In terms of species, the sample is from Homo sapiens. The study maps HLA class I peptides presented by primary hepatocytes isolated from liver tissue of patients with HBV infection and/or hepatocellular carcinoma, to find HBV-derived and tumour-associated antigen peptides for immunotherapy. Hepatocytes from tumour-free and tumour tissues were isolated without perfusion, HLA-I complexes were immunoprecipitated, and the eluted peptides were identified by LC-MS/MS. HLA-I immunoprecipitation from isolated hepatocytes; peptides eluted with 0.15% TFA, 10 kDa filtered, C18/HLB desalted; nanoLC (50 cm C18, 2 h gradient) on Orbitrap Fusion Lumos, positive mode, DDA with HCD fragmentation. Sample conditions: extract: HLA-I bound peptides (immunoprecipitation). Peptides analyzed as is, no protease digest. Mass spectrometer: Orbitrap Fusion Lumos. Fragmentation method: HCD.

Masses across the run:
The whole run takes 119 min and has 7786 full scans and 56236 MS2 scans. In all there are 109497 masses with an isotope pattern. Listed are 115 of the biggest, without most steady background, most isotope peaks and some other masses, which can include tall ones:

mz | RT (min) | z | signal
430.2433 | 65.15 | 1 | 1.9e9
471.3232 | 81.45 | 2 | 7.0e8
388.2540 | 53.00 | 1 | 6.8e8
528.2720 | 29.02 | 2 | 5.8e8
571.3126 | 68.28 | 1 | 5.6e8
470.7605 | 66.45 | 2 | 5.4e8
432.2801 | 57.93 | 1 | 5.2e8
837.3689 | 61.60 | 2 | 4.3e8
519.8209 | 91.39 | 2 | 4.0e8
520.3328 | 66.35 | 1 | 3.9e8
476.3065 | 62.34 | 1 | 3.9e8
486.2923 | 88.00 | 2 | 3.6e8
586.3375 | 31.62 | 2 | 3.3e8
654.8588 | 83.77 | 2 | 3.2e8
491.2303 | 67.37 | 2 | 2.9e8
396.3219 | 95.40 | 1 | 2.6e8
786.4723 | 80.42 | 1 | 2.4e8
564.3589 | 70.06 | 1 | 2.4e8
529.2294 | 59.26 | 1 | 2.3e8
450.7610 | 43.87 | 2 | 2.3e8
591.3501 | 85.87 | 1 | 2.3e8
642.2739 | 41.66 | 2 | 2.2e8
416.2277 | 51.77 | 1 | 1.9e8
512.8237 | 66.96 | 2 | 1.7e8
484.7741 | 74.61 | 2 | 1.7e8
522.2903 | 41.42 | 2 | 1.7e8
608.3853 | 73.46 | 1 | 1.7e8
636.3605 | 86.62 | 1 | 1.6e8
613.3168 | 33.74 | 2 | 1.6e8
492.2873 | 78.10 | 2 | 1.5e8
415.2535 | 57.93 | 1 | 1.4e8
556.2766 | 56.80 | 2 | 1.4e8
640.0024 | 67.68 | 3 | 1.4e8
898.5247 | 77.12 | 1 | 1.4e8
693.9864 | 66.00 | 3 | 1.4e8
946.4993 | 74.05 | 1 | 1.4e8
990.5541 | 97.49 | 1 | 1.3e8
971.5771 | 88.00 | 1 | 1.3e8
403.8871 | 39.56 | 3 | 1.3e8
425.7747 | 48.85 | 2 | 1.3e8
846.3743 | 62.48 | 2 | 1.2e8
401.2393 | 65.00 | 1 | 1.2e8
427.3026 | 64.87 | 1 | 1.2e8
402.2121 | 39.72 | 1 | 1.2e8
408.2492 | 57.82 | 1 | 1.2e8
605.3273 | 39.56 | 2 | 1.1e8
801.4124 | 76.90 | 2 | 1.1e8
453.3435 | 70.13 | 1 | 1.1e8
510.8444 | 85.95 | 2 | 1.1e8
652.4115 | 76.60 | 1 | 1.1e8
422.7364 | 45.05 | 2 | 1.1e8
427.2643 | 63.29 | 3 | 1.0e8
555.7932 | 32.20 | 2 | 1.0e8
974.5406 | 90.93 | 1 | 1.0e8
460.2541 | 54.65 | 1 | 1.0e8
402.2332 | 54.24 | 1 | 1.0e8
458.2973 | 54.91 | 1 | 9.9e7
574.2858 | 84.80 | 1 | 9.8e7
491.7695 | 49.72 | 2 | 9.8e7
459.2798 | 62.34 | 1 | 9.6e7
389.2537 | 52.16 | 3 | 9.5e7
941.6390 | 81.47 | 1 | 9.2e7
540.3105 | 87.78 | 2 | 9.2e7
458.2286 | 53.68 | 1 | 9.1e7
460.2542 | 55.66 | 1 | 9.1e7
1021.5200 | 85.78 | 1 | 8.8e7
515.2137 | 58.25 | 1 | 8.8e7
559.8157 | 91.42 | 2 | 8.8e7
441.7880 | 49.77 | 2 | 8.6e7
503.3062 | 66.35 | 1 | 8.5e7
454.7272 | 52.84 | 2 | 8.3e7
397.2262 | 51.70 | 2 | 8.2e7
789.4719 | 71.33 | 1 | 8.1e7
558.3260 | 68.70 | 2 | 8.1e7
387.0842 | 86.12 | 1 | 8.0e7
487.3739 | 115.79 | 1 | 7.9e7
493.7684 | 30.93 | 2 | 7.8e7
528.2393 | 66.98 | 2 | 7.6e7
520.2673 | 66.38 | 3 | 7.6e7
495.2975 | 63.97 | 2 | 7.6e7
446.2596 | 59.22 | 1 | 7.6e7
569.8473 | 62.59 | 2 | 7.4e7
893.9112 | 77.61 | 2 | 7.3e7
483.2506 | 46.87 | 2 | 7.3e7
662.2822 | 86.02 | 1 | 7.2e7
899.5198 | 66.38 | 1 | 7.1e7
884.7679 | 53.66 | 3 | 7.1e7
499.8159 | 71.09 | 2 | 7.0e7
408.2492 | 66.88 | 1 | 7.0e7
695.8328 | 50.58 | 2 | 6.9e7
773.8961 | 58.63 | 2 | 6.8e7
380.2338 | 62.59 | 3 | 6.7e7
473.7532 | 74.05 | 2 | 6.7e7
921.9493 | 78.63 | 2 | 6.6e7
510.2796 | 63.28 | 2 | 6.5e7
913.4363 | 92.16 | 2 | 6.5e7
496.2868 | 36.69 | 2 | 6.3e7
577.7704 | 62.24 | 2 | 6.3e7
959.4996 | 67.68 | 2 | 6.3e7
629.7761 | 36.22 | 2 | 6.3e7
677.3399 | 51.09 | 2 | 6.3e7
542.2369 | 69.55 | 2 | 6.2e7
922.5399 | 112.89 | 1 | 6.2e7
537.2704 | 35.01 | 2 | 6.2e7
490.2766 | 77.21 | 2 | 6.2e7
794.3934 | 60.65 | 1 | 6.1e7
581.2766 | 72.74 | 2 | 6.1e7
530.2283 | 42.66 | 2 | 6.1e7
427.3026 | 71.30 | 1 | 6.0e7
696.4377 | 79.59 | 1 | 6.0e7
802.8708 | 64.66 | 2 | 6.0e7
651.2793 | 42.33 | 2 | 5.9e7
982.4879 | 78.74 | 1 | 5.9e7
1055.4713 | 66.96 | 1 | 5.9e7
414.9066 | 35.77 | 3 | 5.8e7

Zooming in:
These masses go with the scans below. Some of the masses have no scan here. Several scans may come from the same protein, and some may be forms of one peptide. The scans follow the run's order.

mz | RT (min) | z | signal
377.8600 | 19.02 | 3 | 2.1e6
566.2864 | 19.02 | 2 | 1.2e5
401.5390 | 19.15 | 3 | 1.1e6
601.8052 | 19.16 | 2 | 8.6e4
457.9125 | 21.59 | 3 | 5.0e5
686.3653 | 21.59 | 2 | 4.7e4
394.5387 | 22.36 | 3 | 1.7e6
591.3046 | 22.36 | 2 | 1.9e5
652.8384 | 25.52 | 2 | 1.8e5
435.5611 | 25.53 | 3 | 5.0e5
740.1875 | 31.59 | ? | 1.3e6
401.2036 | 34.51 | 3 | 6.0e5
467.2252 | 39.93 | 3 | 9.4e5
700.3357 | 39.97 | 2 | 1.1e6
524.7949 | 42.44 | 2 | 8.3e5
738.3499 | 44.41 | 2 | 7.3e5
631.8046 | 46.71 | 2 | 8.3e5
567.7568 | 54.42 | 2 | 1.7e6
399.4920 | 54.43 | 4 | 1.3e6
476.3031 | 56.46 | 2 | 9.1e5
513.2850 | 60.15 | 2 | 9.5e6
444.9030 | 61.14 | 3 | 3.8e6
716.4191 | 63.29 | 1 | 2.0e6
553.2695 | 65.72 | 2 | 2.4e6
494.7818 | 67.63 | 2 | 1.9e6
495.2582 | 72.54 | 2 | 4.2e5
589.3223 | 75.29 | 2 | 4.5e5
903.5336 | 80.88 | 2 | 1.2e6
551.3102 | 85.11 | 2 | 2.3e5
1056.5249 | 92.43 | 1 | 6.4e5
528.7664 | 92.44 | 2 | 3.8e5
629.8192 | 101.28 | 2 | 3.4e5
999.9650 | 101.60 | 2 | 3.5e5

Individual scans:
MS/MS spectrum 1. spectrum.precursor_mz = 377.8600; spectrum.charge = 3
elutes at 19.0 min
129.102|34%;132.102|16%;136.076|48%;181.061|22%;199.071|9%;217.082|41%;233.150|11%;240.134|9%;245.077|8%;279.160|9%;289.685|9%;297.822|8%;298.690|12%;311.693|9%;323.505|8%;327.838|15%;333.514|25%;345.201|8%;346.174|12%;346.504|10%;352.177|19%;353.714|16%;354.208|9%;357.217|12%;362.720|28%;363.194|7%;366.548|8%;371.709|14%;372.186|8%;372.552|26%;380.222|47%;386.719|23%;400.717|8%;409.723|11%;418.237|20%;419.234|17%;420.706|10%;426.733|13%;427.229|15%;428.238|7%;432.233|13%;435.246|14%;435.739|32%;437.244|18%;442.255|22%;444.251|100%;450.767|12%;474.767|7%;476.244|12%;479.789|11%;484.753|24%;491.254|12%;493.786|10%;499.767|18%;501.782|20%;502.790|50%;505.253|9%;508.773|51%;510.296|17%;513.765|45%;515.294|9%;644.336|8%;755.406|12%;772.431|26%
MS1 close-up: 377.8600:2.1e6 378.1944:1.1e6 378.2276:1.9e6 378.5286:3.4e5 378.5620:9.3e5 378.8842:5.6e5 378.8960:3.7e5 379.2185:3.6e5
Proposed peptide: DEQHRRKY [99%]
From: Hydroxymethylglutaryl-CoA synthase, mitochondrial (HMGCS2, P54868)
Labelled peaks: 136.076 = immonium Y, 217.082 = a2, 245.077 = b2, 311.693 = y4++, 371.709 = y5-NH3++, 372.186 = precursor-NH3+++, 380.222 = y5++, 435.739 = y6-NH3++, 444.251 = y6++, 499.767 = y7-H2O++, 508.773 = y7++

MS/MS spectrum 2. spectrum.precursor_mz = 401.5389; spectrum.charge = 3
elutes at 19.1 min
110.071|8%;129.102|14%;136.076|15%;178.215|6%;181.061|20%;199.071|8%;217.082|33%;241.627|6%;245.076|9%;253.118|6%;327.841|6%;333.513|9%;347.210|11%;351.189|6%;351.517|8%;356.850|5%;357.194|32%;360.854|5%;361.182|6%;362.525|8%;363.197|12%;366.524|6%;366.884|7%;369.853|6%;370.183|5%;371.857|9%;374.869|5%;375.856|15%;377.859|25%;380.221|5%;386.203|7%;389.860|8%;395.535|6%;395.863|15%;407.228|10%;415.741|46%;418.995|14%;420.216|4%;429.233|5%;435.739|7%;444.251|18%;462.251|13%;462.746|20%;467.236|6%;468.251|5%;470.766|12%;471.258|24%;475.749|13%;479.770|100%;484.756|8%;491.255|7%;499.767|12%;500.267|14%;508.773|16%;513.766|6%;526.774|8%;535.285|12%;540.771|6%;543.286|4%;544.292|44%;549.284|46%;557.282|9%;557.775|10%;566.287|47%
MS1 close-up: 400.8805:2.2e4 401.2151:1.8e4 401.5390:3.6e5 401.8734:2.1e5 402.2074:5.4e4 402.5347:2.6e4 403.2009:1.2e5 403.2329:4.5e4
Compared with scan 1, this peptide measures about 71.04 Da heavier. The peaks in common include scan 1's b2. Moved by the same mass, divided by the ion's charge: that scan's y4++ to 347.210 (y5++ here), y5++ to 415.741 (y6++ here), y6++ to 479.770 (y7++ here), y7++ to 544.292 (y8++ here).
Proposed peptide: DEQHRRKYA [99%]
From: Hydroxymethylglutaryl-CoA synthase, mitochondrial (HMGCS2, P54868)
Labelled peaks: 110.071 = immonium H, 136.076 = immonium Y, 217.082 = a2, 245.076 = b2, 253.118 = y2, 347.210 = y5++, 363.197 = y8+++, 395.535 = precursor-H2O+++, 395.863 = precursor-NH3+++, 407.228 = y6-NH3++, 415.741 = y6++, 467.236 = b7-NH3++, 471.258 = y7-NH3++, 475.749 = b7++, 479.770 = y7++, 535.285 = y8-H2O++, 544.292 = y8++, 557.282 = b8++

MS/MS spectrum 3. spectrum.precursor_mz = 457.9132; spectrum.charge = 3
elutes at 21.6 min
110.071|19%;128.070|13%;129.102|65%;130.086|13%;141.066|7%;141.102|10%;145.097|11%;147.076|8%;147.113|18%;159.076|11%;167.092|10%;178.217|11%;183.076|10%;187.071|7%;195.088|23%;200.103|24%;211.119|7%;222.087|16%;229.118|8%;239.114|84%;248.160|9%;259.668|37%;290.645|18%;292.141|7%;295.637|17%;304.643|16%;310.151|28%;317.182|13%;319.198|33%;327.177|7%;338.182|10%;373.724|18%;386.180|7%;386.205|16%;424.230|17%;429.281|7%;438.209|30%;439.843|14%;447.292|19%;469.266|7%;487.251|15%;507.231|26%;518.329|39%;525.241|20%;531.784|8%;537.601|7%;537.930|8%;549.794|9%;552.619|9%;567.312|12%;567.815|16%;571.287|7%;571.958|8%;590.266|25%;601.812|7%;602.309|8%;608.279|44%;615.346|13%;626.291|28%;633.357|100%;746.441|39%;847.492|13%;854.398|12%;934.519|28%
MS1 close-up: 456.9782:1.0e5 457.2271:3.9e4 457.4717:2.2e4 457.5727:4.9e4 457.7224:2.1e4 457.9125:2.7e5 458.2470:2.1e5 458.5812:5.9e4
Proposed peptide: THAQSTLDAKATK [99%]
From: 3-beta-hydroxysteroid-Delta(8),Delta(7)-isomerase (EBP, Q15125)
Labelled peaks: 110.071 = immonium H, 129.102 = y1-H2O, 130.086 = y1-NH3, 147.113 = y1, 159.076 = internal DA-CO, 187.071 = internal DA, 200.103 = internal AQ, 211.119 = a2, 229.118 = internal LD, 239.114 = b2, 248.160 = y2, 259.668 = y5++, 292.141 = b3-H2O, 304.643 = b6-H2O++, 310.151 = b3, 317.182 = y6++, 319.198 = y3, 373.724 = y7++, 386.205 = internal DAKA, 424.230 = y12+++, 429.281 = y4-H2O, 438.209 = b4, 447.292 = y4, 507.231 = b5-H2O, 518.329 = y5, 525.241 = b5, 567.312 = y11++, 567.815 = y11++ isotope, 608.279 = b6-H2O, 615.346 = y6-H2O, 626.291 = b6, 633.357 = y6, 746.441 = y7, 847.492 = y8, 854.398 = b8, 934.519 = y9

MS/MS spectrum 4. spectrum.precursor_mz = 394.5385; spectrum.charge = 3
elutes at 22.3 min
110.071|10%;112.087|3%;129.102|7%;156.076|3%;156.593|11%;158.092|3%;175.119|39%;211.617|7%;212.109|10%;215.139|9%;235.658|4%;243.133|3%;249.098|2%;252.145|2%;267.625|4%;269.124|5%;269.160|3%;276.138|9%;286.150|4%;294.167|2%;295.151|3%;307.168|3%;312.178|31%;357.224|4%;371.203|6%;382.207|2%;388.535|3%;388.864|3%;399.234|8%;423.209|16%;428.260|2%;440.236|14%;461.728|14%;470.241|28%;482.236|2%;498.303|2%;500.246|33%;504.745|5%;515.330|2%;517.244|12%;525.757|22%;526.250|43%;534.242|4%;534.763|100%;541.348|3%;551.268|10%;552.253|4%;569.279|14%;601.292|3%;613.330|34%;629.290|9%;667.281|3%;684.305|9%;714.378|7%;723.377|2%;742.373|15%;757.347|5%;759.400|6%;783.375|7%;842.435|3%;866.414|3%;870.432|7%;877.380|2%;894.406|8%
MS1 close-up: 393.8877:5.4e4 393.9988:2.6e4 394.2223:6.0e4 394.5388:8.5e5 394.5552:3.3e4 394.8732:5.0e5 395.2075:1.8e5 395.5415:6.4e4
Proposed peptide: LERVDEQHR [99%]
From: Hydroxymethylglutaryl-CoA synthase, mitochondrial (HMGCS2, P54868)
Labelled peaks: 110.071 = immonium H, 112.087 = immonium R-NH3, 156.593 = y2++, 158.092 = y1-NH3, 175.119 = y1, 212.109 = y3-NH3++, 215.139 = a2, 243.133 = b2, 276.138 = y4-H2O++, 286.150 = internal ER, 294.167 = y2-H2O, 295.151 = y2-NH3, 307.168 = b5++, 312.178 = y2, 371.203 = internal RVD, 382.207 = b3-NH3, 388.535 = precursor-H2O+++, 388.864 = precursor-NH3+++, 399.234 = b3, 423.209 = y3-NH3, 440.236 = y3, 461.728 = y7-NH3++, 470.241 = y7++, 498.303 = b4, 500.246 = internal ERVD, 525.757 = y8-H2O++, 526.250 = y8-NH3++, 534.763 = y8++, 551.268 = y4-H2O, 552.253 = y4-NH3, 569.279 = y4, 613.330 = b5, 667.281 = y5-NH3, 684.305 = y5, 714.378 = a6, 742.373 = b6, 783.375 = y6, 842.435 = a7, 870.432 = b7

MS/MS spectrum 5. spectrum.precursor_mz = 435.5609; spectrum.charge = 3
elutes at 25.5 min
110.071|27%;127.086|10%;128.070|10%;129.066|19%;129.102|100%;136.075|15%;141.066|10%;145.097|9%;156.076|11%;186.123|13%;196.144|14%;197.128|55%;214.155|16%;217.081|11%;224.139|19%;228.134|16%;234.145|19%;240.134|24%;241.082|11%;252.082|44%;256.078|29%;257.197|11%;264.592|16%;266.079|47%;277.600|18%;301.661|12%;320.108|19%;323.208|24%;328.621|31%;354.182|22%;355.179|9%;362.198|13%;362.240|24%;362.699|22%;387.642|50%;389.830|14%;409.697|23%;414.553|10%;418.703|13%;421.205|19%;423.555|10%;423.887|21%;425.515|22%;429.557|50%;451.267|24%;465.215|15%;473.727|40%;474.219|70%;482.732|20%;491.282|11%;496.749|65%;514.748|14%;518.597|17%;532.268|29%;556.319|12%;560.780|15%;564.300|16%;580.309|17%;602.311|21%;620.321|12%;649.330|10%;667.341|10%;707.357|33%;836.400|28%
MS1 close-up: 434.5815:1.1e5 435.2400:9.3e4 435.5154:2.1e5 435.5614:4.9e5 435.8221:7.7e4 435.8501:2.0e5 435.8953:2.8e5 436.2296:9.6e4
Proposed peptide: QLVQESEEKKS [99%]
From: Protein PIGBOS1 (PIGBOS1, A0A0B4J2F0)
Labelled peaks: 214.155 = a2, 224.139 = b2-H2O, 234.145 = y2, 301.661 = y5-H2O++, 323.208 = b3-H2O, 354.182 = y6++, 355.179 = y9+++, 362.240 = y3, 409.697 = y7-H2O++, 418.703 = y7++, 429.557 = precursor-H2O+++, 451.267 = b4-H2O, 473.727 = y8-H2O++, 474.219 = y8-NH3++, 482.732 = y8++, 491.282 = y4, 532.268 = y9++, 580.309 = b5-H2O, 602.311 = y5-H2O, 620.321 = y5, 667.341 = b6-H2O, 707.357 = y6, 836.400 = y7

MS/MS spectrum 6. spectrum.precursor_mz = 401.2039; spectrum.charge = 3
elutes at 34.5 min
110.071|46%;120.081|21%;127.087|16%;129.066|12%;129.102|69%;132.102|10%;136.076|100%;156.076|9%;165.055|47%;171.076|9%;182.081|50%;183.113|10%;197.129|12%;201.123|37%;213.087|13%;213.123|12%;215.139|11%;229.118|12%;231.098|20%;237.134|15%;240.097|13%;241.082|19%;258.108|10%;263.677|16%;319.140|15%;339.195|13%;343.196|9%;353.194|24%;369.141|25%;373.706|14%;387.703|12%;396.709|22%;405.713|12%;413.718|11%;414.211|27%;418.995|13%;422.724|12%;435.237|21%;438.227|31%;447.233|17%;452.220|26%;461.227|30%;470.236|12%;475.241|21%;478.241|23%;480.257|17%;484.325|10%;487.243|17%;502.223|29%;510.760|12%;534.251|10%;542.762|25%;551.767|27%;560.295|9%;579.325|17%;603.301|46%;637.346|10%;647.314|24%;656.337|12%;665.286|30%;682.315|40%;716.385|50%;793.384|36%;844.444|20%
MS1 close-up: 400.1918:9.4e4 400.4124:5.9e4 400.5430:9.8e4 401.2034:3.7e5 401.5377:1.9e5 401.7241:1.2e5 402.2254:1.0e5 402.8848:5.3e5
Proposed peptide: VEEQLQRHY [99%]
From: Echinoderm microtubule-associated protein-like 1 (EML1, O00423)
Labelled peaks: 110.071 = immonium H, 136.076 = immonium Y, 182.081 = y1, 201.123 = a2, 229.118 = b2, 319.140 = y2, 414.211 = y6-NH3++, 422.724 = y6++, 475.241 = y3, 478.241 = y7-H2O++, 487.243 = y7++, 510.760 = b8++, 542.762 = y8-H2O++, 551.767 = y8++, 603.301 = y4, 716.385 = y5, 844.444 = y6

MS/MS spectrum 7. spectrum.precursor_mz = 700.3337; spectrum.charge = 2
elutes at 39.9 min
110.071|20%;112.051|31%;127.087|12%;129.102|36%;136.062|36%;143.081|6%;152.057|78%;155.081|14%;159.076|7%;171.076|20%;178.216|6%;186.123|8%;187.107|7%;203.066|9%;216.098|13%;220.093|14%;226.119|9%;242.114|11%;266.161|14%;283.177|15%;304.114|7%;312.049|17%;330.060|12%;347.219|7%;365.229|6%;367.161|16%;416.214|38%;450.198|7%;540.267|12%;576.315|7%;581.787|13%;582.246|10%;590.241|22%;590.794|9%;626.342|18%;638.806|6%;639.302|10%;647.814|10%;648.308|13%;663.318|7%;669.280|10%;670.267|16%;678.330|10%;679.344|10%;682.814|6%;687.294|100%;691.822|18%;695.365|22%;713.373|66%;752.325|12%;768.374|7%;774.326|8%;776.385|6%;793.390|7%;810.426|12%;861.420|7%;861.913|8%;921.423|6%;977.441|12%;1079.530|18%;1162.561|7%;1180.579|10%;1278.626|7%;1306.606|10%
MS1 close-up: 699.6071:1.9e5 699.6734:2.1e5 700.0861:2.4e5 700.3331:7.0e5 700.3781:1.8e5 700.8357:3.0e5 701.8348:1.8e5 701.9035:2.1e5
Proposed peptide: HKVNFSPPGDTNS [99%]
From: Hydroxymethylglutaryl-CoA synthase, mitochondrial (HMGCS2, P54868)
Labelled peaks: 110.071 = immonium H, 127.087 = internal PG-CO, 155.081 = internal PG, 203.066 = y2-NH3, 216.098 = internal TN, 220.093 = y2, 266.161 = b2, 304.114 = y3-NH3, 347.219 = b3-H2O, 365.229 = b3, 367.161 = internal PPGD, 540.267 = b10++, 581.787 = b11-H2O++, 590.241 = y6, 590.794 = b11++, 626.342 = b5, 638.806 = b12-H2O++, 639.302 = b12-NH3++, 647.814 = b12++, 669.280 = y7-H2O, 670.267 = y7-NH3, 687.294 = y7, 691.822 = precursor-NH3++, 695.365 = b6-H2O, 713.373 = b6, 774.326 = y8, 810.426 = b7, 1079.530 = b10, 1162.561 = b11-H2O, 1180.579 = b11

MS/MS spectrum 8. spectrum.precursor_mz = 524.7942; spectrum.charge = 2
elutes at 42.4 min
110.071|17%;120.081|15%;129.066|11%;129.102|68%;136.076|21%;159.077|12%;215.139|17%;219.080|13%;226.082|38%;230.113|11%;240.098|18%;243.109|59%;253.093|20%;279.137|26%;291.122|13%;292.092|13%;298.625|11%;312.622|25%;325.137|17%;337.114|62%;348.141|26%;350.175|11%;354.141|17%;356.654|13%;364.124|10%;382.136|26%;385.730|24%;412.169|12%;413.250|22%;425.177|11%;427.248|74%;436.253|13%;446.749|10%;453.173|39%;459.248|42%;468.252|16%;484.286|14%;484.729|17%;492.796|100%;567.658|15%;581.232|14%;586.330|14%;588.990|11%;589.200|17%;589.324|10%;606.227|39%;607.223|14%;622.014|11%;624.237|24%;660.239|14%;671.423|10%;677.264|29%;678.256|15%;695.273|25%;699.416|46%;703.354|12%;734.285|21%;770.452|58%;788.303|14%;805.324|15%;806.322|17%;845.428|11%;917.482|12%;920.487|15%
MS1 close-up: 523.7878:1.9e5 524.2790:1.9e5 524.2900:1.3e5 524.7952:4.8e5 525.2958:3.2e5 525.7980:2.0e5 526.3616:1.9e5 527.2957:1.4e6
Proposed peptide: KTREAIAM(ox)L [99%]
From: Cohesin subunit SA-2 (STAG2, Q8N3U4)
Labelled peaks: 215.139 = y2-CH4SO, 279.137 = y2, 350.175 = y3, 385.730 = b7++, 459.248 = b8++, 492.796 = precursor-CH4SO++, 586.330 = b5, 671.423 = a6, 699.416 = b6, 770.452 = b7, 917.482 = b8, 920.487 = y8

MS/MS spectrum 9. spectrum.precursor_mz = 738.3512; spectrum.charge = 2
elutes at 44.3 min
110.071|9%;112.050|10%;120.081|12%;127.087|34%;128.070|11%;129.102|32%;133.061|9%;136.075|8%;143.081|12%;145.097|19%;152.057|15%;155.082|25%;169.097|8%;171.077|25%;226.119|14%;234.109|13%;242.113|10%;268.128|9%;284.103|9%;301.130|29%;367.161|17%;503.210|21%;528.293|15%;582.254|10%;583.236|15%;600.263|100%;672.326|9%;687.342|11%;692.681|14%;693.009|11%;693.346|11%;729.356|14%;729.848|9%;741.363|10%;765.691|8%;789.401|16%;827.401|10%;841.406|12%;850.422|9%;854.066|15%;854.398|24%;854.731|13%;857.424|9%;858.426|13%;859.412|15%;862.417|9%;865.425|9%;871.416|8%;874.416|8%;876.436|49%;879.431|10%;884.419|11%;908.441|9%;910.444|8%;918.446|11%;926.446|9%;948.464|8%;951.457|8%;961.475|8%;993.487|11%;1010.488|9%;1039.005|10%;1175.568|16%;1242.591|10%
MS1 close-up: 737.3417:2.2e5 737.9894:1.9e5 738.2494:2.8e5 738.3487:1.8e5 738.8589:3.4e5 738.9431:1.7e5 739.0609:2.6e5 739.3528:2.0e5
Proposed peptide: YHKVNFSPPGDTN [99%]
From: Hydroxymethylglutaryl-CoA synthase, mitochondrial (HMGCS2, P54868)
Labelled peaks: 110.071 = immonium H, 120.081 = immonium F, 127.087 = internal PG-CO, 133.061 = y1, 136.075 = immonium Y, 155.082 = internal PG, 234.109 = y2, 301.130 = b2, 367.161 = internal PPGD, 503.210 = y5, 528.293 = b4, 582.254 = y6-H2O, 583.236 = y6-NH3, 600.263 = y6, 672.326 = b12++, 789.401 = b6, 858.426 = b7-H2O, 859.412 = b7-NH3, 876.436 = b7, 1175.568 = y11, 1242.591 = b11

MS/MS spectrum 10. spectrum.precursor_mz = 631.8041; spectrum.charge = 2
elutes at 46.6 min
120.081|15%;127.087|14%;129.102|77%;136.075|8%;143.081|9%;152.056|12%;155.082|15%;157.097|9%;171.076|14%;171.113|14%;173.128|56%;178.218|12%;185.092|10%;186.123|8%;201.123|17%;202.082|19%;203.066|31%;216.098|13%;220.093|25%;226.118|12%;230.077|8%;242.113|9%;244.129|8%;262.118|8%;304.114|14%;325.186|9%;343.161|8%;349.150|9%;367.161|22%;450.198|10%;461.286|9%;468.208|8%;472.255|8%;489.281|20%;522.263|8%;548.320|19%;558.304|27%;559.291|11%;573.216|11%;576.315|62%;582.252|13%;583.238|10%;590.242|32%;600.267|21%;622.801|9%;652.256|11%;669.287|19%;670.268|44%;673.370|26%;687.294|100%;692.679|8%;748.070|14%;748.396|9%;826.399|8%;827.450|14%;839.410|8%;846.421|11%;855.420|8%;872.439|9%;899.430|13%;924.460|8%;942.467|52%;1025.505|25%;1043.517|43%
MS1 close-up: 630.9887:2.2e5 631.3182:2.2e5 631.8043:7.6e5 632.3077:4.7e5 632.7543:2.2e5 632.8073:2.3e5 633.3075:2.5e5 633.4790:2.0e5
Against scan 7, this peptide measures about 137.06 Da lighter. Shared peaks include that scan's y2, y6 and y7. Moved by the same mass: scan 7's b5 to 489.281 (b4 here), b6 to 576.315 (b5 here), b7 to 673.370 (b6 here), b10 to 942.467 (b9 here), b11 to 1043.517 (b10 here).
Proposed peptide: KVNFSPPGDTNS [99%]
From: Hydroxymethylglutaryl-CoA synthase, mitochondrial (HMGCS2, P54868)
Labelled peaks: 120.081 = immonium F, 127.087 = internal PG-CO, 155.082 = internal PG, 157.097 = internal SP-CO, 185.092 = internal SP, 202.082 = y2-H2O, 203.066 = y2-NH3, 216.098 = internal TN, 220.093 = y2, 262.118 = internal NF, 304.114 = y3-NH3, 325.186 = b3-NH3, 349.150 = internal NFS, 367.161 = internal PPGD, 461.286 = a4, 468.208 = internal PPGDT, 472.255 = b4-NH3, 489.281 = b4, 522.263 = b10++, 548.320 = a5, 558.304 = b5-H2O, 559.291 = b5-NH3, 573.216 = y6-NH3, 576.315 = b5, 582.252 = internal PPGDTN, 590.242 = y6, 622.801 = precursor-H2O++, 669.287 = y7-H2O, 670.268 = y7-NH3, 673.370 = b6, 687.294 = y7, 827.450 = b8, 924.460 = b9-H2O, 942.467 = b9, 1025.505 = b10-H2O, 1043.517 = b10

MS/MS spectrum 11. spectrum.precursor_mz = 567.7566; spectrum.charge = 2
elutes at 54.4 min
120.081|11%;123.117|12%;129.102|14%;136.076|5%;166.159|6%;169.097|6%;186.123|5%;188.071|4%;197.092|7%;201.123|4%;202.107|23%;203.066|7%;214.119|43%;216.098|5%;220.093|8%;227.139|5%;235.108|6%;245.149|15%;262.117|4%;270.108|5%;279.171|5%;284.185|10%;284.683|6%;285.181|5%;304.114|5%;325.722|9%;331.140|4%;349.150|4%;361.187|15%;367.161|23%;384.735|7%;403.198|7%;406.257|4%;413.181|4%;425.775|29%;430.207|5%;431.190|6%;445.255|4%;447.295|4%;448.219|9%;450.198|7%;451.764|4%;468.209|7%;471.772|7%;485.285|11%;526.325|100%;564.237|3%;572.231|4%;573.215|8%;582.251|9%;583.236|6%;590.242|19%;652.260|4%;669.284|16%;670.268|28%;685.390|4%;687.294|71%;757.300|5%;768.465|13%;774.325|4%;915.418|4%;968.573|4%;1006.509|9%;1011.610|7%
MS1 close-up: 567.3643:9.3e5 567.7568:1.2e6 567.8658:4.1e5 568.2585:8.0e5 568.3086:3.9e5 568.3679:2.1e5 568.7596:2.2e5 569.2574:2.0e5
Compared with scan 10, this peptide measures about 128.09 Da lighter. Shared peaks include scan 10's y2, y6 and y7. Shifted by that mass: that scan's b4 to 361.187 (b3 here), b5 to 448.219 (b4 here), b10 to 915.418 (b9 here).
Proposed peptide: VNFSPPGDTNS [99%]
From: Hydroxymethylglutaryl-CoA synthase, mitochondrial (HMGCS2, P54868)
Labelled peaks: 120.081 = immonium F, 186.123 = a2, 197.092 = b2-NH3, 203.066 = y2-NH3, 214.119 = b2, 220.093 = y2, 270.108 = internal PGD, 304.114 = y3-NH3, 331.140 = internal NFS-H2O, 349.150 = internal NFS, 361.187 = b3, 367.161 = internal PPGD, 430.207 = b4-H2O, 431.190 = b4-NH3, 448.219 = b4, 468.209 = internal PPGDT, 572.231 = y6-H2O, 573.215 = y6-NH3, 582.251 = internal PPGDTN, 590.242 = y6, 669.284 = y7-H2O, 670.268 = y7-NH3, 687.294 = y7, 757.300 = y8-NH3, 774.325 = y8, 915.418 = b9

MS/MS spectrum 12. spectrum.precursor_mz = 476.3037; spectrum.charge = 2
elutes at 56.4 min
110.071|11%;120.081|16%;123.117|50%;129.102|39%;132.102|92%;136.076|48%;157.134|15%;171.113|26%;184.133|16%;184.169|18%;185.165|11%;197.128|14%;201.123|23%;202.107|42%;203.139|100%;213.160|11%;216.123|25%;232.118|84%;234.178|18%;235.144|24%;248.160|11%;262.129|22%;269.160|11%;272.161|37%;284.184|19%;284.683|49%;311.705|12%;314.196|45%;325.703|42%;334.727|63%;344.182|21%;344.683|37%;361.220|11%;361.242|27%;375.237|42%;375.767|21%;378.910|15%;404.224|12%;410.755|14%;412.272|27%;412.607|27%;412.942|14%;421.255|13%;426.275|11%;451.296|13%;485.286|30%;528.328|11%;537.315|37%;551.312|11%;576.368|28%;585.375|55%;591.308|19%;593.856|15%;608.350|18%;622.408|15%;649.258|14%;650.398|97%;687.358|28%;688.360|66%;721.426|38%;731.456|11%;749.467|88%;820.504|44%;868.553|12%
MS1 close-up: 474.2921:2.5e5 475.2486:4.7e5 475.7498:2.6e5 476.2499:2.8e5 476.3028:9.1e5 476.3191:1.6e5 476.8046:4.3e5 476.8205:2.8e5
Proposed peptide: KTHAVLVAL [99%]
From: Proteasome subunit alpha type-1 (PSMA1, P25786)
Labelled peaks: 110.071 = immonium H, 132.102 = y1, 203.139 = y2, 269.160 = b5++, 325.703 = b6++, 375.237 = b7++, 410.755 = b8++, 421.255 = internal HAVL, 537.315 = b5, 650.398 = b6, 731.456 = b7-H2O, 749.467 = b7, 820.504 = b8

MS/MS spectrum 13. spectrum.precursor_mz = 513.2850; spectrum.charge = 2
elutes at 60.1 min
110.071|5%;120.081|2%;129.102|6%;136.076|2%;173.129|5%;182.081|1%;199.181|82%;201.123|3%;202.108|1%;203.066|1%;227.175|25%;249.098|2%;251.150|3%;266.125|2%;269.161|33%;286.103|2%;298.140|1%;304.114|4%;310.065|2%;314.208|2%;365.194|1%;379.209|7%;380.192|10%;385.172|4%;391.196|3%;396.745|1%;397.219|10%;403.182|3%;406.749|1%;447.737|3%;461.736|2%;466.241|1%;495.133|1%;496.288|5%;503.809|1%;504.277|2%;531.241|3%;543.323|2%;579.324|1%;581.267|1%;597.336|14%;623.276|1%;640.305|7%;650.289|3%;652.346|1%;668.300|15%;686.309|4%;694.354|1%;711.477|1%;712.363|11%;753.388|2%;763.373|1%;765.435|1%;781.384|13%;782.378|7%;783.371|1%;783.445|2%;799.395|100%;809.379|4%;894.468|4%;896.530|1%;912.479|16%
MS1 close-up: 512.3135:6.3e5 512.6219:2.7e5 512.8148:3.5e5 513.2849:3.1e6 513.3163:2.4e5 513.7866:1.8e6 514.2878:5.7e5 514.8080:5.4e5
Proposed peptide: LLSDTVQHL [99%]
From: Signal transducer and activator of transcription 6 (STAT6, P42226)
Labelled peaks: 110.071 = immonium H, 173.129 = internal LS-CO, 199.181 = a2, 201.123 = internal LS, 203.066 = internal SD, 227.175 = b2, 251.150 = y2-H2O, 266.125 = internal QH, 269.161 = y2, 286.103 = internal SDT-H2O, 304.114 = internal SDT, 314.208 = b3, 365.194 = internal VQH, 379.209 = y3-H2O, 380.192 = y3-NH3, 391.196 = y7-H2O++, 397.219 = y3, 403.182 = internal SDTV, 447.737 = b8++, 466.241 = internal TVQH, 496.288 = y4, 504.277 = precursor-H2O++, 579.324 = y5-H2O, 597.336 = y5, 694.354 = y6-H2O, 712.363 = y6, 781.384 = y7-H2O, 799.395 = y7, 894.468 = b8, 912.479 = y8

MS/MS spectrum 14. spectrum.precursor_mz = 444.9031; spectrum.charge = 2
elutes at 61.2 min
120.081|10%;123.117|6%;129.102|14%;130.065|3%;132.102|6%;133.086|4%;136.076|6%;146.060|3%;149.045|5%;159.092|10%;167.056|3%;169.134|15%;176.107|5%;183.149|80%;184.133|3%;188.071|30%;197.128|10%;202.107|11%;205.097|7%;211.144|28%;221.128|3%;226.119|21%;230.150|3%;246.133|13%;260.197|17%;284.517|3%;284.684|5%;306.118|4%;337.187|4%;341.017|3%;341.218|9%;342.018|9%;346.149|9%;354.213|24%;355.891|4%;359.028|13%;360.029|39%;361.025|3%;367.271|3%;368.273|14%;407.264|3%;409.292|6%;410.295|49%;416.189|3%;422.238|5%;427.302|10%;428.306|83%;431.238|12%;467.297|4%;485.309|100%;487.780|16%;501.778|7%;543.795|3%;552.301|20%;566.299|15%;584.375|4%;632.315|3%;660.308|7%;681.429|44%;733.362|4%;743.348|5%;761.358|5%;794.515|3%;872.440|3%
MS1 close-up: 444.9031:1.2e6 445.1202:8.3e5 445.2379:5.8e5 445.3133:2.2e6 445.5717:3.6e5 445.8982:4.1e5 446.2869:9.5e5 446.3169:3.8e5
Proposed peptide: none found

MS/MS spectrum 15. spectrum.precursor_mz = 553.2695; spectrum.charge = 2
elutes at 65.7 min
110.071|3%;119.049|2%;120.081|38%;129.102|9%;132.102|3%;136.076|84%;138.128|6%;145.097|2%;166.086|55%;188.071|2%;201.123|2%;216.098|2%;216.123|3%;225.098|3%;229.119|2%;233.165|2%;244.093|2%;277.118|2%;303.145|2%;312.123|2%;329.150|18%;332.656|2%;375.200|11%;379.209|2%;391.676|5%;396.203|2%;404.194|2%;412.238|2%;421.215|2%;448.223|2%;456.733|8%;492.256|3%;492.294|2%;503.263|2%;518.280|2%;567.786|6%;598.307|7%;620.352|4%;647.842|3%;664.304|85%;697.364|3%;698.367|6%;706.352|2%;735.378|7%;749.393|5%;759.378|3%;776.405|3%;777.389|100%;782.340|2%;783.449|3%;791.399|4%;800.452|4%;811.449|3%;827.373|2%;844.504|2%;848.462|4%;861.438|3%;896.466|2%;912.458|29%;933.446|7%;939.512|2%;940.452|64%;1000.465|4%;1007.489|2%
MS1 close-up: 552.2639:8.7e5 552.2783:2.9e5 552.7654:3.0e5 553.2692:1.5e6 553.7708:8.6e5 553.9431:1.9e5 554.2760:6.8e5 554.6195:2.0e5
Proposed peptide: ATYRGDIYF [99%]
From: Heme-binding protein 1 (HEBP1, Q9NRV9)
Labelled peaks: 120.081 = immonium F, 136.076 = immonium Y, 145.097 = a2, 166.086 = y1, 201.123 = internal DI-CO, 229.119 = internal DI, 329.150 = y2, 332.656 = b6++, 492.256 = b4, 664.304 = b6, 749.393 = a7, 759.378 = b7-H2O, 777.389 = b7, 912.458 = a8, 933.446 = y7, 940.452 = b8

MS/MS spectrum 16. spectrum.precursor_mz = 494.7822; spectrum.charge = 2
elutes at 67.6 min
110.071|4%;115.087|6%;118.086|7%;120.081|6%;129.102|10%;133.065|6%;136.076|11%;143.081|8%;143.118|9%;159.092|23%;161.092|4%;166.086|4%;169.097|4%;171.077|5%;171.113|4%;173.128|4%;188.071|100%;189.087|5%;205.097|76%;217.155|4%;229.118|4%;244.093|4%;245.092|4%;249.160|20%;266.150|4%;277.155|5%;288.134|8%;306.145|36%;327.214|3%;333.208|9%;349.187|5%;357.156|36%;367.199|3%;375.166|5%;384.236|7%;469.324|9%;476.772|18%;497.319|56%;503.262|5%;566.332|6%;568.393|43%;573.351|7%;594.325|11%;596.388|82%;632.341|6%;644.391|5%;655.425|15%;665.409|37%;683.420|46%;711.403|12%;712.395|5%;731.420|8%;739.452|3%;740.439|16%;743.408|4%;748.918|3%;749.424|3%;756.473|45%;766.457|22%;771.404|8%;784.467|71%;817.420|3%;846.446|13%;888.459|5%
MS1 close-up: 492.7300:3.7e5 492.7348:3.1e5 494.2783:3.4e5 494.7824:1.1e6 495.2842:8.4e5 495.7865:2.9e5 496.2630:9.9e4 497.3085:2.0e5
Proposed peptide: RAVGLVSTW [99%]
From: FYVE, RhoGEF and PH domain-containing protein 3 (FGD3, Q5JSP0)
Labelled peaks: 143.118 = internal AV-CO, 159.092 = immonium W, 161.092 = internal ST-CO, 171.077 = internal ST-H2O, 171.113 = internal AV, 189.087 = internal ST, 205.097 = y1, 288.134 = y2-H2O, 306.145 = y2, 327.214 = b3, 333.208 = b7-H2O++, 375.166 = y3-H2O, 384.236 = b4, 469.324 = a5, 497.319 = b5, 568.393 = a6, 596.388 = b6, 655.425 = a7, 665.409 = b7-H2O, 683.420 = b7, 743.408 = y7-H2O, 756.473 = a8, 766.457 = b8-H2O, 784.467 = b8

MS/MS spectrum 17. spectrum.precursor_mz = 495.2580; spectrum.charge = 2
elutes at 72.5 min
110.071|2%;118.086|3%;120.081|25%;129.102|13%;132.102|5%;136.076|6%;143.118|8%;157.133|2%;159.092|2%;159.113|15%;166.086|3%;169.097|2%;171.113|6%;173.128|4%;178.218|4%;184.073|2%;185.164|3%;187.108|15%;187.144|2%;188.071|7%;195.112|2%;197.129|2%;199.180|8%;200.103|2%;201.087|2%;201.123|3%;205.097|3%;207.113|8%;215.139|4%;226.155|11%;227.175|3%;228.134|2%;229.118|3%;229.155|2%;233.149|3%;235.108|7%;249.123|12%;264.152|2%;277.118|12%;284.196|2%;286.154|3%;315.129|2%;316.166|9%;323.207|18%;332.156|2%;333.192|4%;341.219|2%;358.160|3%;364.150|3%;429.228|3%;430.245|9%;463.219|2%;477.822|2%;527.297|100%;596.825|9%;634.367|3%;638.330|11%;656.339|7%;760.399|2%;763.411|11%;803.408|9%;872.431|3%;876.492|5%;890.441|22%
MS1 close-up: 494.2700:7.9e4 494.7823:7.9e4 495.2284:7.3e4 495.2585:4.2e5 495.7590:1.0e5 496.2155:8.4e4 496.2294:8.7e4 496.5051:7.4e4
Proposed peptide: VSFEPPKW [99%]
From: 2'-5'-oligoadenylate synthase 2 (OAS2, P29728)
Labelled peaks: 120.081 = immonium F, 159.092 = immonium W, 159.113 = a2, 169.097 = b2-H2O, 187.108 = b2, 195.112 = internal PP, 205.097 = y1, 207.113 = internal SF-CO, 226.155 = internal PK, 235.108 = internal SF, 249.123 = internal FE-CO, 264.152 = y4++, 277.118 = internal FE, 316.166 = b3-H2O, 323.207 = internal PPK, 333.192 = y2, 364.150 = internal SFE, 430.245 = y3, 463.219 = b4, 527.297 = y4, 638.330 = y5-H2O, 656.339 = y5, 803.408 = y6, 872.431 = y7-H2O, 890.441 = y7

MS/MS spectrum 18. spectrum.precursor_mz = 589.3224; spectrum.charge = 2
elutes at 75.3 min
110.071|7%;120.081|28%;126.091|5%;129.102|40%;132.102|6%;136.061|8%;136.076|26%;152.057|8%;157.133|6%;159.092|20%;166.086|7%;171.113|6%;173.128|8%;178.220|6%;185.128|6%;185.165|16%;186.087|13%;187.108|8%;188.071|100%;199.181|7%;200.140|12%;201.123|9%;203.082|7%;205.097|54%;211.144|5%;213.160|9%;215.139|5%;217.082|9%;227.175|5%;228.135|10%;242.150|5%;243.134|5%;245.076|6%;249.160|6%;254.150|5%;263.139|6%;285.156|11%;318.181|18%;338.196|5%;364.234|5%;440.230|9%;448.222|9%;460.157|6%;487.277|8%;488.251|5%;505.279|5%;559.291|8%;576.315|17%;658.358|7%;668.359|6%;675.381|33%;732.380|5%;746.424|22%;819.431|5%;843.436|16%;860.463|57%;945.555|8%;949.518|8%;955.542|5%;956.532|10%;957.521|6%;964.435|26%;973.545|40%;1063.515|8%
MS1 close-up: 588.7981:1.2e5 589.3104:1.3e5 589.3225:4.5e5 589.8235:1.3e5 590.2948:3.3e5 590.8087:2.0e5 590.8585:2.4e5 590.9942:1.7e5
Proposed peptide: KVYNAVANLW [99%]
From: Cyclic GMP-AMP phosphodiesterase SMPDL3A (SMPDL3A, Q92484)
Labelled peaks: 136.076 = immonium Y, 159.092 = immonium W, 171.113 = internal AV, 186.087 = internal NA, 200.140 = internal NL-CO, 205.097 = y1, 211.144 = b2-NH3, 228.135 = internal NL, 242.150 = internal AVA, 263.139 = internal VY, 285.156 = internal NAV, 318.181 = y2, 338.196 = b6++, 448.222 = internal VYNA, 487.277 = b9++, 488.251 = b4-NH3, 505.279 = b4, 559.291 = b5-NH3, 576.315 = b5, 658.358 = b6-NH3, 675.381 = b6, 746.424 = b7, 843.436 = b8-NH3, 860.463 = b8, 945.555 = a9, 955.542 = b9-H2O, 956.532 = b9-NH3, 973.545 = b9

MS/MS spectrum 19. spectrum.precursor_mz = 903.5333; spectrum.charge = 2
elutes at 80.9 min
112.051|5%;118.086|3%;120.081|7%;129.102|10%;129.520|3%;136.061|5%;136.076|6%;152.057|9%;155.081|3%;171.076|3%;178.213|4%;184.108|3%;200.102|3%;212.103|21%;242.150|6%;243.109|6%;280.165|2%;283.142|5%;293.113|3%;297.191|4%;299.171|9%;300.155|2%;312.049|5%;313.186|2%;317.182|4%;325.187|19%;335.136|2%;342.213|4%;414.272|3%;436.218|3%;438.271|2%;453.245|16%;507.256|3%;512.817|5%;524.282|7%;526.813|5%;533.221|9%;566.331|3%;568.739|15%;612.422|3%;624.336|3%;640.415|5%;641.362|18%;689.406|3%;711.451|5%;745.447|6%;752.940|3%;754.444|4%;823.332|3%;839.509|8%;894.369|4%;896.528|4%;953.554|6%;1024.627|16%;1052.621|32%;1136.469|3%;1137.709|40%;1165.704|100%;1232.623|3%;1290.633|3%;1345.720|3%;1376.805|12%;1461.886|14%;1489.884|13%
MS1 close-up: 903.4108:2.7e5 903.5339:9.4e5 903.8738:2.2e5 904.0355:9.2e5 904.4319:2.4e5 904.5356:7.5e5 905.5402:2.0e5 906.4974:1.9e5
Proposed peptide: LGRVTIAQGGVLPNIQAV [99%]
From: Histone H2A type 1-C (H2AC6, Q93077) (or a close relative)
Labelled peaks: 118.086 = y1, 184.108 = internal PN-CO, 200.102 = internal AQ, 212.103 = internal PN, 242.150 = internal IQ, 243.109 = internal QGG, 299.171 = y3-H2O, 300.155 = y3-NH3, 313.186 = internal IAQ, 317.182 = y3, 325.187 = internal LPN, 438.271 = internal LPNI, 453.245 = internal PNIQ, 524.282 = internal PNIQA, 526.813 = b11++, 612.422 = a6, 624.336 = y6-NH3, 640.415 = b6, 641.362 = y6, 711.451 = b7, 745.447 = b15++, 754.444 = y7, 839.509 = b8, 896.528 = b9, 953.554 = b10, 1024.627 = a11, 1052.621 = b11, 1137.709 = a12, 1165.704 = b12, 1376.805 = b14, 1461.886 = a15, 1489.884 = b15

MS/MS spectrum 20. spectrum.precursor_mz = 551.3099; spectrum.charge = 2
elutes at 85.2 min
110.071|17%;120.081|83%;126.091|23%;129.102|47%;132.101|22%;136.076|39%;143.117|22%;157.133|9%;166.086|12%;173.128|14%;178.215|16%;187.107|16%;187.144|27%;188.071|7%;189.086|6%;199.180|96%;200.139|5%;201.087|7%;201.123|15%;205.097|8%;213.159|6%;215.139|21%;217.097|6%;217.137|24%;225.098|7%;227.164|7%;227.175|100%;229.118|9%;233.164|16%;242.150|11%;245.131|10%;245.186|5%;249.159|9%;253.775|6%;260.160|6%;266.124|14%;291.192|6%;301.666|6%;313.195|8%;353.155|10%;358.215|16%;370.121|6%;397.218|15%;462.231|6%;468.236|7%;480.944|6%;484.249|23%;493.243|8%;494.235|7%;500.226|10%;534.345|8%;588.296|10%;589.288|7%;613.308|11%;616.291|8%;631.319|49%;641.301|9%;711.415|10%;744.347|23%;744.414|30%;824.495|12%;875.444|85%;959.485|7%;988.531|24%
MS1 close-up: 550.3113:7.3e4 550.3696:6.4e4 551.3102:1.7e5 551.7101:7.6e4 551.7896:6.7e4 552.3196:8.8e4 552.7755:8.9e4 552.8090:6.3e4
Proposed peptide: ILMIFSHQI [65%]; LLMIFSHQL [35%]
From: Cohesin subunit SA-2 (STAG2, Q8N3U4) (or a close relative)
Labelled peaks under the best match: 110.071 = immonium H, 120.081 = immonium F, 132.101 = y1, 199.180 = a2, 217.137 = internal LM-CO, 225.098 = internal SH, 227.175 = b2, 242.150 = y2-H2O, 245.131 = internal LM, 260.160 = y2, 266.124 = internal HQ, 353.155 = internal SHQ, 358.215 = b3, 397.218 = y3, 484.249 = y4, 500.226 = internal FSHQ, 613.308 = y5-H2O, 631.319 = y5, 875.444 = y7, 988.531 = y8

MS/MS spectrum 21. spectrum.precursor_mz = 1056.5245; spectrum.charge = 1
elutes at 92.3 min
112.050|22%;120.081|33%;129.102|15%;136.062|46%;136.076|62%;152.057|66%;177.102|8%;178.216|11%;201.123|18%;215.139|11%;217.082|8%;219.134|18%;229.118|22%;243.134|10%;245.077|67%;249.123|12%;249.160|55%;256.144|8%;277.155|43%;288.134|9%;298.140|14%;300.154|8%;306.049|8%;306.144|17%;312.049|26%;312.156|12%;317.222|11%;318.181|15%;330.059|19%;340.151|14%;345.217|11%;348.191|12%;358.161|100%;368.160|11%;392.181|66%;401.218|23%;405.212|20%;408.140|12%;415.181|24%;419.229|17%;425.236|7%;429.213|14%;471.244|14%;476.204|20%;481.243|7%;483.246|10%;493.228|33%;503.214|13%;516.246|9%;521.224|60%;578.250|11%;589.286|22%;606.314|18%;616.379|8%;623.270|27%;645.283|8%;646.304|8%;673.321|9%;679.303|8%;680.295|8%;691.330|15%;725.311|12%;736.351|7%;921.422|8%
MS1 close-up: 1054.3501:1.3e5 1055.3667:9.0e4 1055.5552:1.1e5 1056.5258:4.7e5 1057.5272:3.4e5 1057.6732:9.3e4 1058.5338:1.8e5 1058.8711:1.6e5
Proposed peptide: YLDELGFTV [99%]
From: 17-beta-hydroxysteroid dehydrogenase type 2 (HSD17B2, P37059)
Labelled peaks: 120.081 = immonium F, 136.076 = immonium Y, 201.123 = y2-H2O, 219.134 = y2, 249.160 = a2, 277.155 = b2, 288.134 = internal GFT-H2O, 300.154 = internal ELG, 306.144 = internal GFT, 318.181 = internal LGF, 340.151 = internal LDE-H2O, 348.191 = y3-H2O, 358.161 = internal LDE, 392.181 = b3, 405.212 = y4-H2O, 415.181 = internal DELG, 419.229 = internal LGFT, 471.244 = internal LDEL, 493.228 = a4, 503.214 = b4-H2O, 521.224 = b4, 673.321 = b6-H2O, 691.330 = b6

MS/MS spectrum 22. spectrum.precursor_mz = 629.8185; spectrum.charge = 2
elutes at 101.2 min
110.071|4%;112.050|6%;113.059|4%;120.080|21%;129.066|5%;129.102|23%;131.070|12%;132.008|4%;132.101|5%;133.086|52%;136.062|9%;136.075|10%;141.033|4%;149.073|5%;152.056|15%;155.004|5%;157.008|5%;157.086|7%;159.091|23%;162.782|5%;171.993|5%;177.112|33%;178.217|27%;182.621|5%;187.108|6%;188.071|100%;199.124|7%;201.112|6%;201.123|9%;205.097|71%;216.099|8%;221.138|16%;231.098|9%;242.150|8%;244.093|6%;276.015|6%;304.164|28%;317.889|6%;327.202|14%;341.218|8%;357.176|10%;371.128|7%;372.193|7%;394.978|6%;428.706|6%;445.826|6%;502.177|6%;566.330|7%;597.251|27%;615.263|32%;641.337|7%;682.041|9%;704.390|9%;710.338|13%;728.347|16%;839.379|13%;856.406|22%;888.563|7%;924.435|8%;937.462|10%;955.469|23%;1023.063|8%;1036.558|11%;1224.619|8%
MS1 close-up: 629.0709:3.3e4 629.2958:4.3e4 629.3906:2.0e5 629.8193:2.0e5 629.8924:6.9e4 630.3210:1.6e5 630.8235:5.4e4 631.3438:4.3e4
Proposed peptide: EEENLLQVVW [98%]
From: Exocyst complex component 1 (EXOC1, Q9NV70)
Labelled peaks: 159.091 = immonium W, 205.097 = y1, 231.098 = a2, 304.164 = y2, 327.202 = internal QVV, 341.218 = internal NLL, 357.176 = internal ENL, 502.177 = b4, 597.251 = b5-H2O, 615.263 = b5, 710.338 = b6-H2O, 728.347 = b6, 839.379 = b7-NH3, 856.406 = b7, 937.462 = b8-H2O, 955.469 = b8

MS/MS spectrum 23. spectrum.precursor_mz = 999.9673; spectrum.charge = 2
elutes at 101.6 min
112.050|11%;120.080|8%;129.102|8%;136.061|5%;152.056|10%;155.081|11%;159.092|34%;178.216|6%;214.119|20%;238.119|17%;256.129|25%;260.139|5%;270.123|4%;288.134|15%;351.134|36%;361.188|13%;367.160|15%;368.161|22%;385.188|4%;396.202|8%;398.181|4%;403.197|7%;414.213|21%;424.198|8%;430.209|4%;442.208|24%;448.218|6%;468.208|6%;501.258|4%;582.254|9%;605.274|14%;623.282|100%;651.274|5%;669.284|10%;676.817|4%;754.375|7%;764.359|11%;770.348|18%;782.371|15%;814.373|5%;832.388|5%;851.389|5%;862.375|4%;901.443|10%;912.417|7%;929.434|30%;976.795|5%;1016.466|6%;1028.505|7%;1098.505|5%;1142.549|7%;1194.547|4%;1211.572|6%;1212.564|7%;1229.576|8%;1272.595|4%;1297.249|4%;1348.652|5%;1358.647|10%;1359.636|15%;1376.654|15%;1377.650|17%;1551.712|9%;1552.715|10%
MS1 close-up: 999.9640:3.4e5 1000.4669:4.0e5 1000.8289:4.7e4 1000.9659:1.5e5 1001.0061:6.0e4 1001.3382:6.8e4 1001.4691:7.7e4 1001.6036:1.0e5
Against scan 11, this peptide measures about 864.42 Da heavier. Recurring here: that scan's b2, b3 and b4. Moved by the same mass: scan 11's y7 to 1551.712 (y14 here).
Proposed peptide: VNFSPPGDTNSLFPGTWY [90%]
From: Hydroxymethylglutaryl-CoA synthase, mitochondrial (HMGCS2, P54868)
Labelled peaks: 120.080 = immonium F, 155.081 = internal PG, 159.092 = immonium W, 214.119 = b2, 238.119 = internal PGT-H2O, 256.129 = internal PGT, 260.139 = internal TW-CO, 270.123 = internal TW-H2O, 288.134 = internal TW, 361.188 = b3, 367.160 = internal PPGD, 368.161 = y2, 403.197 = internal FPGT, 430.209 = b4-H2O, 442.208 = internal PGTW, 448.218 = b4, 468.208 = internal PPGDT, 582.254 = internal PPGDTN, 605.274 = y5-H2O, 623.282 = y5, 770.348 = y6, 814.373 = b8, 1211.572 = b12-H2O, 1212.564 = b12-NH3, 1229.576 = b12, 1348.652 = a13, 1358.647 = b13-H2O, 1376.654 = b13, 1377.650 = b13 isotope, 1551.712 = y14, 1552.715 = y14 isotope

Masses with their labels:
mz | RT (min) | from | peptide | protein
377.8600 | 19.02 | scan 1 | DEQHRRKY | HMGCS2
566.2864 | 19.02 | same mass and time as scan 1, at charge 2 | DEQHRRKY | HMGCS2
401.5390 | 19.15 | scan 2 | DEQHRRKYA | HMGCS2
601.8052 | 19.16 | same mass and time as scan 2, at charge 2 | DEQHRRKYA | HMGCS2
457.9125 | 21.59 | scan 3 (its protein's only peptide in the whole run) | THAQSTLDAKATK | EBP (rests on one peptide)
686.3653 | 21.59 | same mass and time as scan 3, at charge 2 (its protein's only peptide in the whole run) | THAQSTLDAKATK | EBP (rests on one peptide)
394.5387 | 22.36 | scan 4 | LERVDEQHR | HMGCS2
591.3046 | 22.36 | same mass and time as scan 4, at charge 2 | LERVDEQHR | HMGCS2
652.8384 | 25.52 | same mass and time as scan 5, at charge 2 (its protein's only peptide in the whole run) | QLVQESEEKKS | PIGBOS1 (rests on one peptide)
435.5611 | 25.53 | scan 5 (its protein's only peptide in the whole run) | QLVQESEEKKS | PIGBOS1 (rests on one peptide)
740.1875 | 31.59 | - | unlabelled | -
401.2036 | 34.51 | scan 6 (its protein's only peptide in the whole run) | VEEQLQRHY | EML1 (rests on one peptide)
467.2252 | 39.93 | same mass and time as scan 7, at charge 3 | HKVNFSPPGDTNS | HMGCS2
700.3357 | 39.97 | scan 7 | HKVNFSPPGDTNS | HMGCS2
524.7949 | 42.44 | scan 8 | KTREAIAM(ox)L | STAG2
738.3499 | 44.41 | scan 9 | YHKVNFSPPGDTN | HMGCS2
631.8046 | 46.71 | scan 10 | KVNFSPPGDTNS | HMGCS2
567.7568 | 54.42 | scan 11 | VNFSPPGDTNS | HMGCS2
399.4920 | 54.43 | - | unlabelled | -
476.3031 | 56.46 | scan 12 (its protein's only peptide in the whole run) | KTHAVLVAL | PSMA1 (rests on one peptide)
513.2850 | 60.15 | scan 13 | LLSDTVQHL | STAT6
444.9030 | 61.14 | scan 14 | unlabelled | -
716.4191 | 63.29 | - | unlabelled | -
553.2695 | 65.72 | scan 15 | ATYRGDIYF | HEBP1
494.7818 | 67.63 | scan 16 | RAVGLVSTW | FGD3
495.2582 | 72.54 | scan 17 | VSFEPPKW | OAS2
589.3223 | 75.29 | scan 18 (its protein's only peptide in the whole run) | KVYNAVANLW | SMPDL3A (rests on one peptide)
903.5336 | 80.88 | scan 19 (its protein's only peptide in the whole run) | LGRVTIAQGGVLPNIQAV | H2AC6 (or a close relative) (rests on one peptide)
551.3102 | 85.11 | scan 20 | ILMIFSHQI (I or L uncertain) | STAG2 (or a close relative)
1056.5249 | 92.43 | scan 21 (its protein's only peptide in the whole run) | YLDELGFTV | HSD17B2 (rests on one peptide)
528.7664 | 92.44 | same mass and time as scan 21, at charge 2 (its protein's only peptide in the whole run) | YLDELGFTV | HSD17B2 (rests on one peptide)
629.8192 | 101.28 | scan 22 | EEENLLQVVW | EXOC1
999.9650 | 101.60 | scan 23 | VNFSPPGDTNSLFPGTWY | HMGCS2

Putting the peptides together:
- Scans 1, 2, 4, 7, 9, 10, 11 and 23: 8 peptides of Hydroxymethylglutaryl-CoA synthase, mitochondrial (HMGCS2, P54868). These scans cover residues 471-504 of its 508 residues.
- Scans 8 and 20: 2 peptides of Cohesin subunit SA-2 (STAG2, Q8N3U4). These scans cover residues 794-802 and 965-973 of its 1231 residues. 1 of the peptides could also come from a close relative.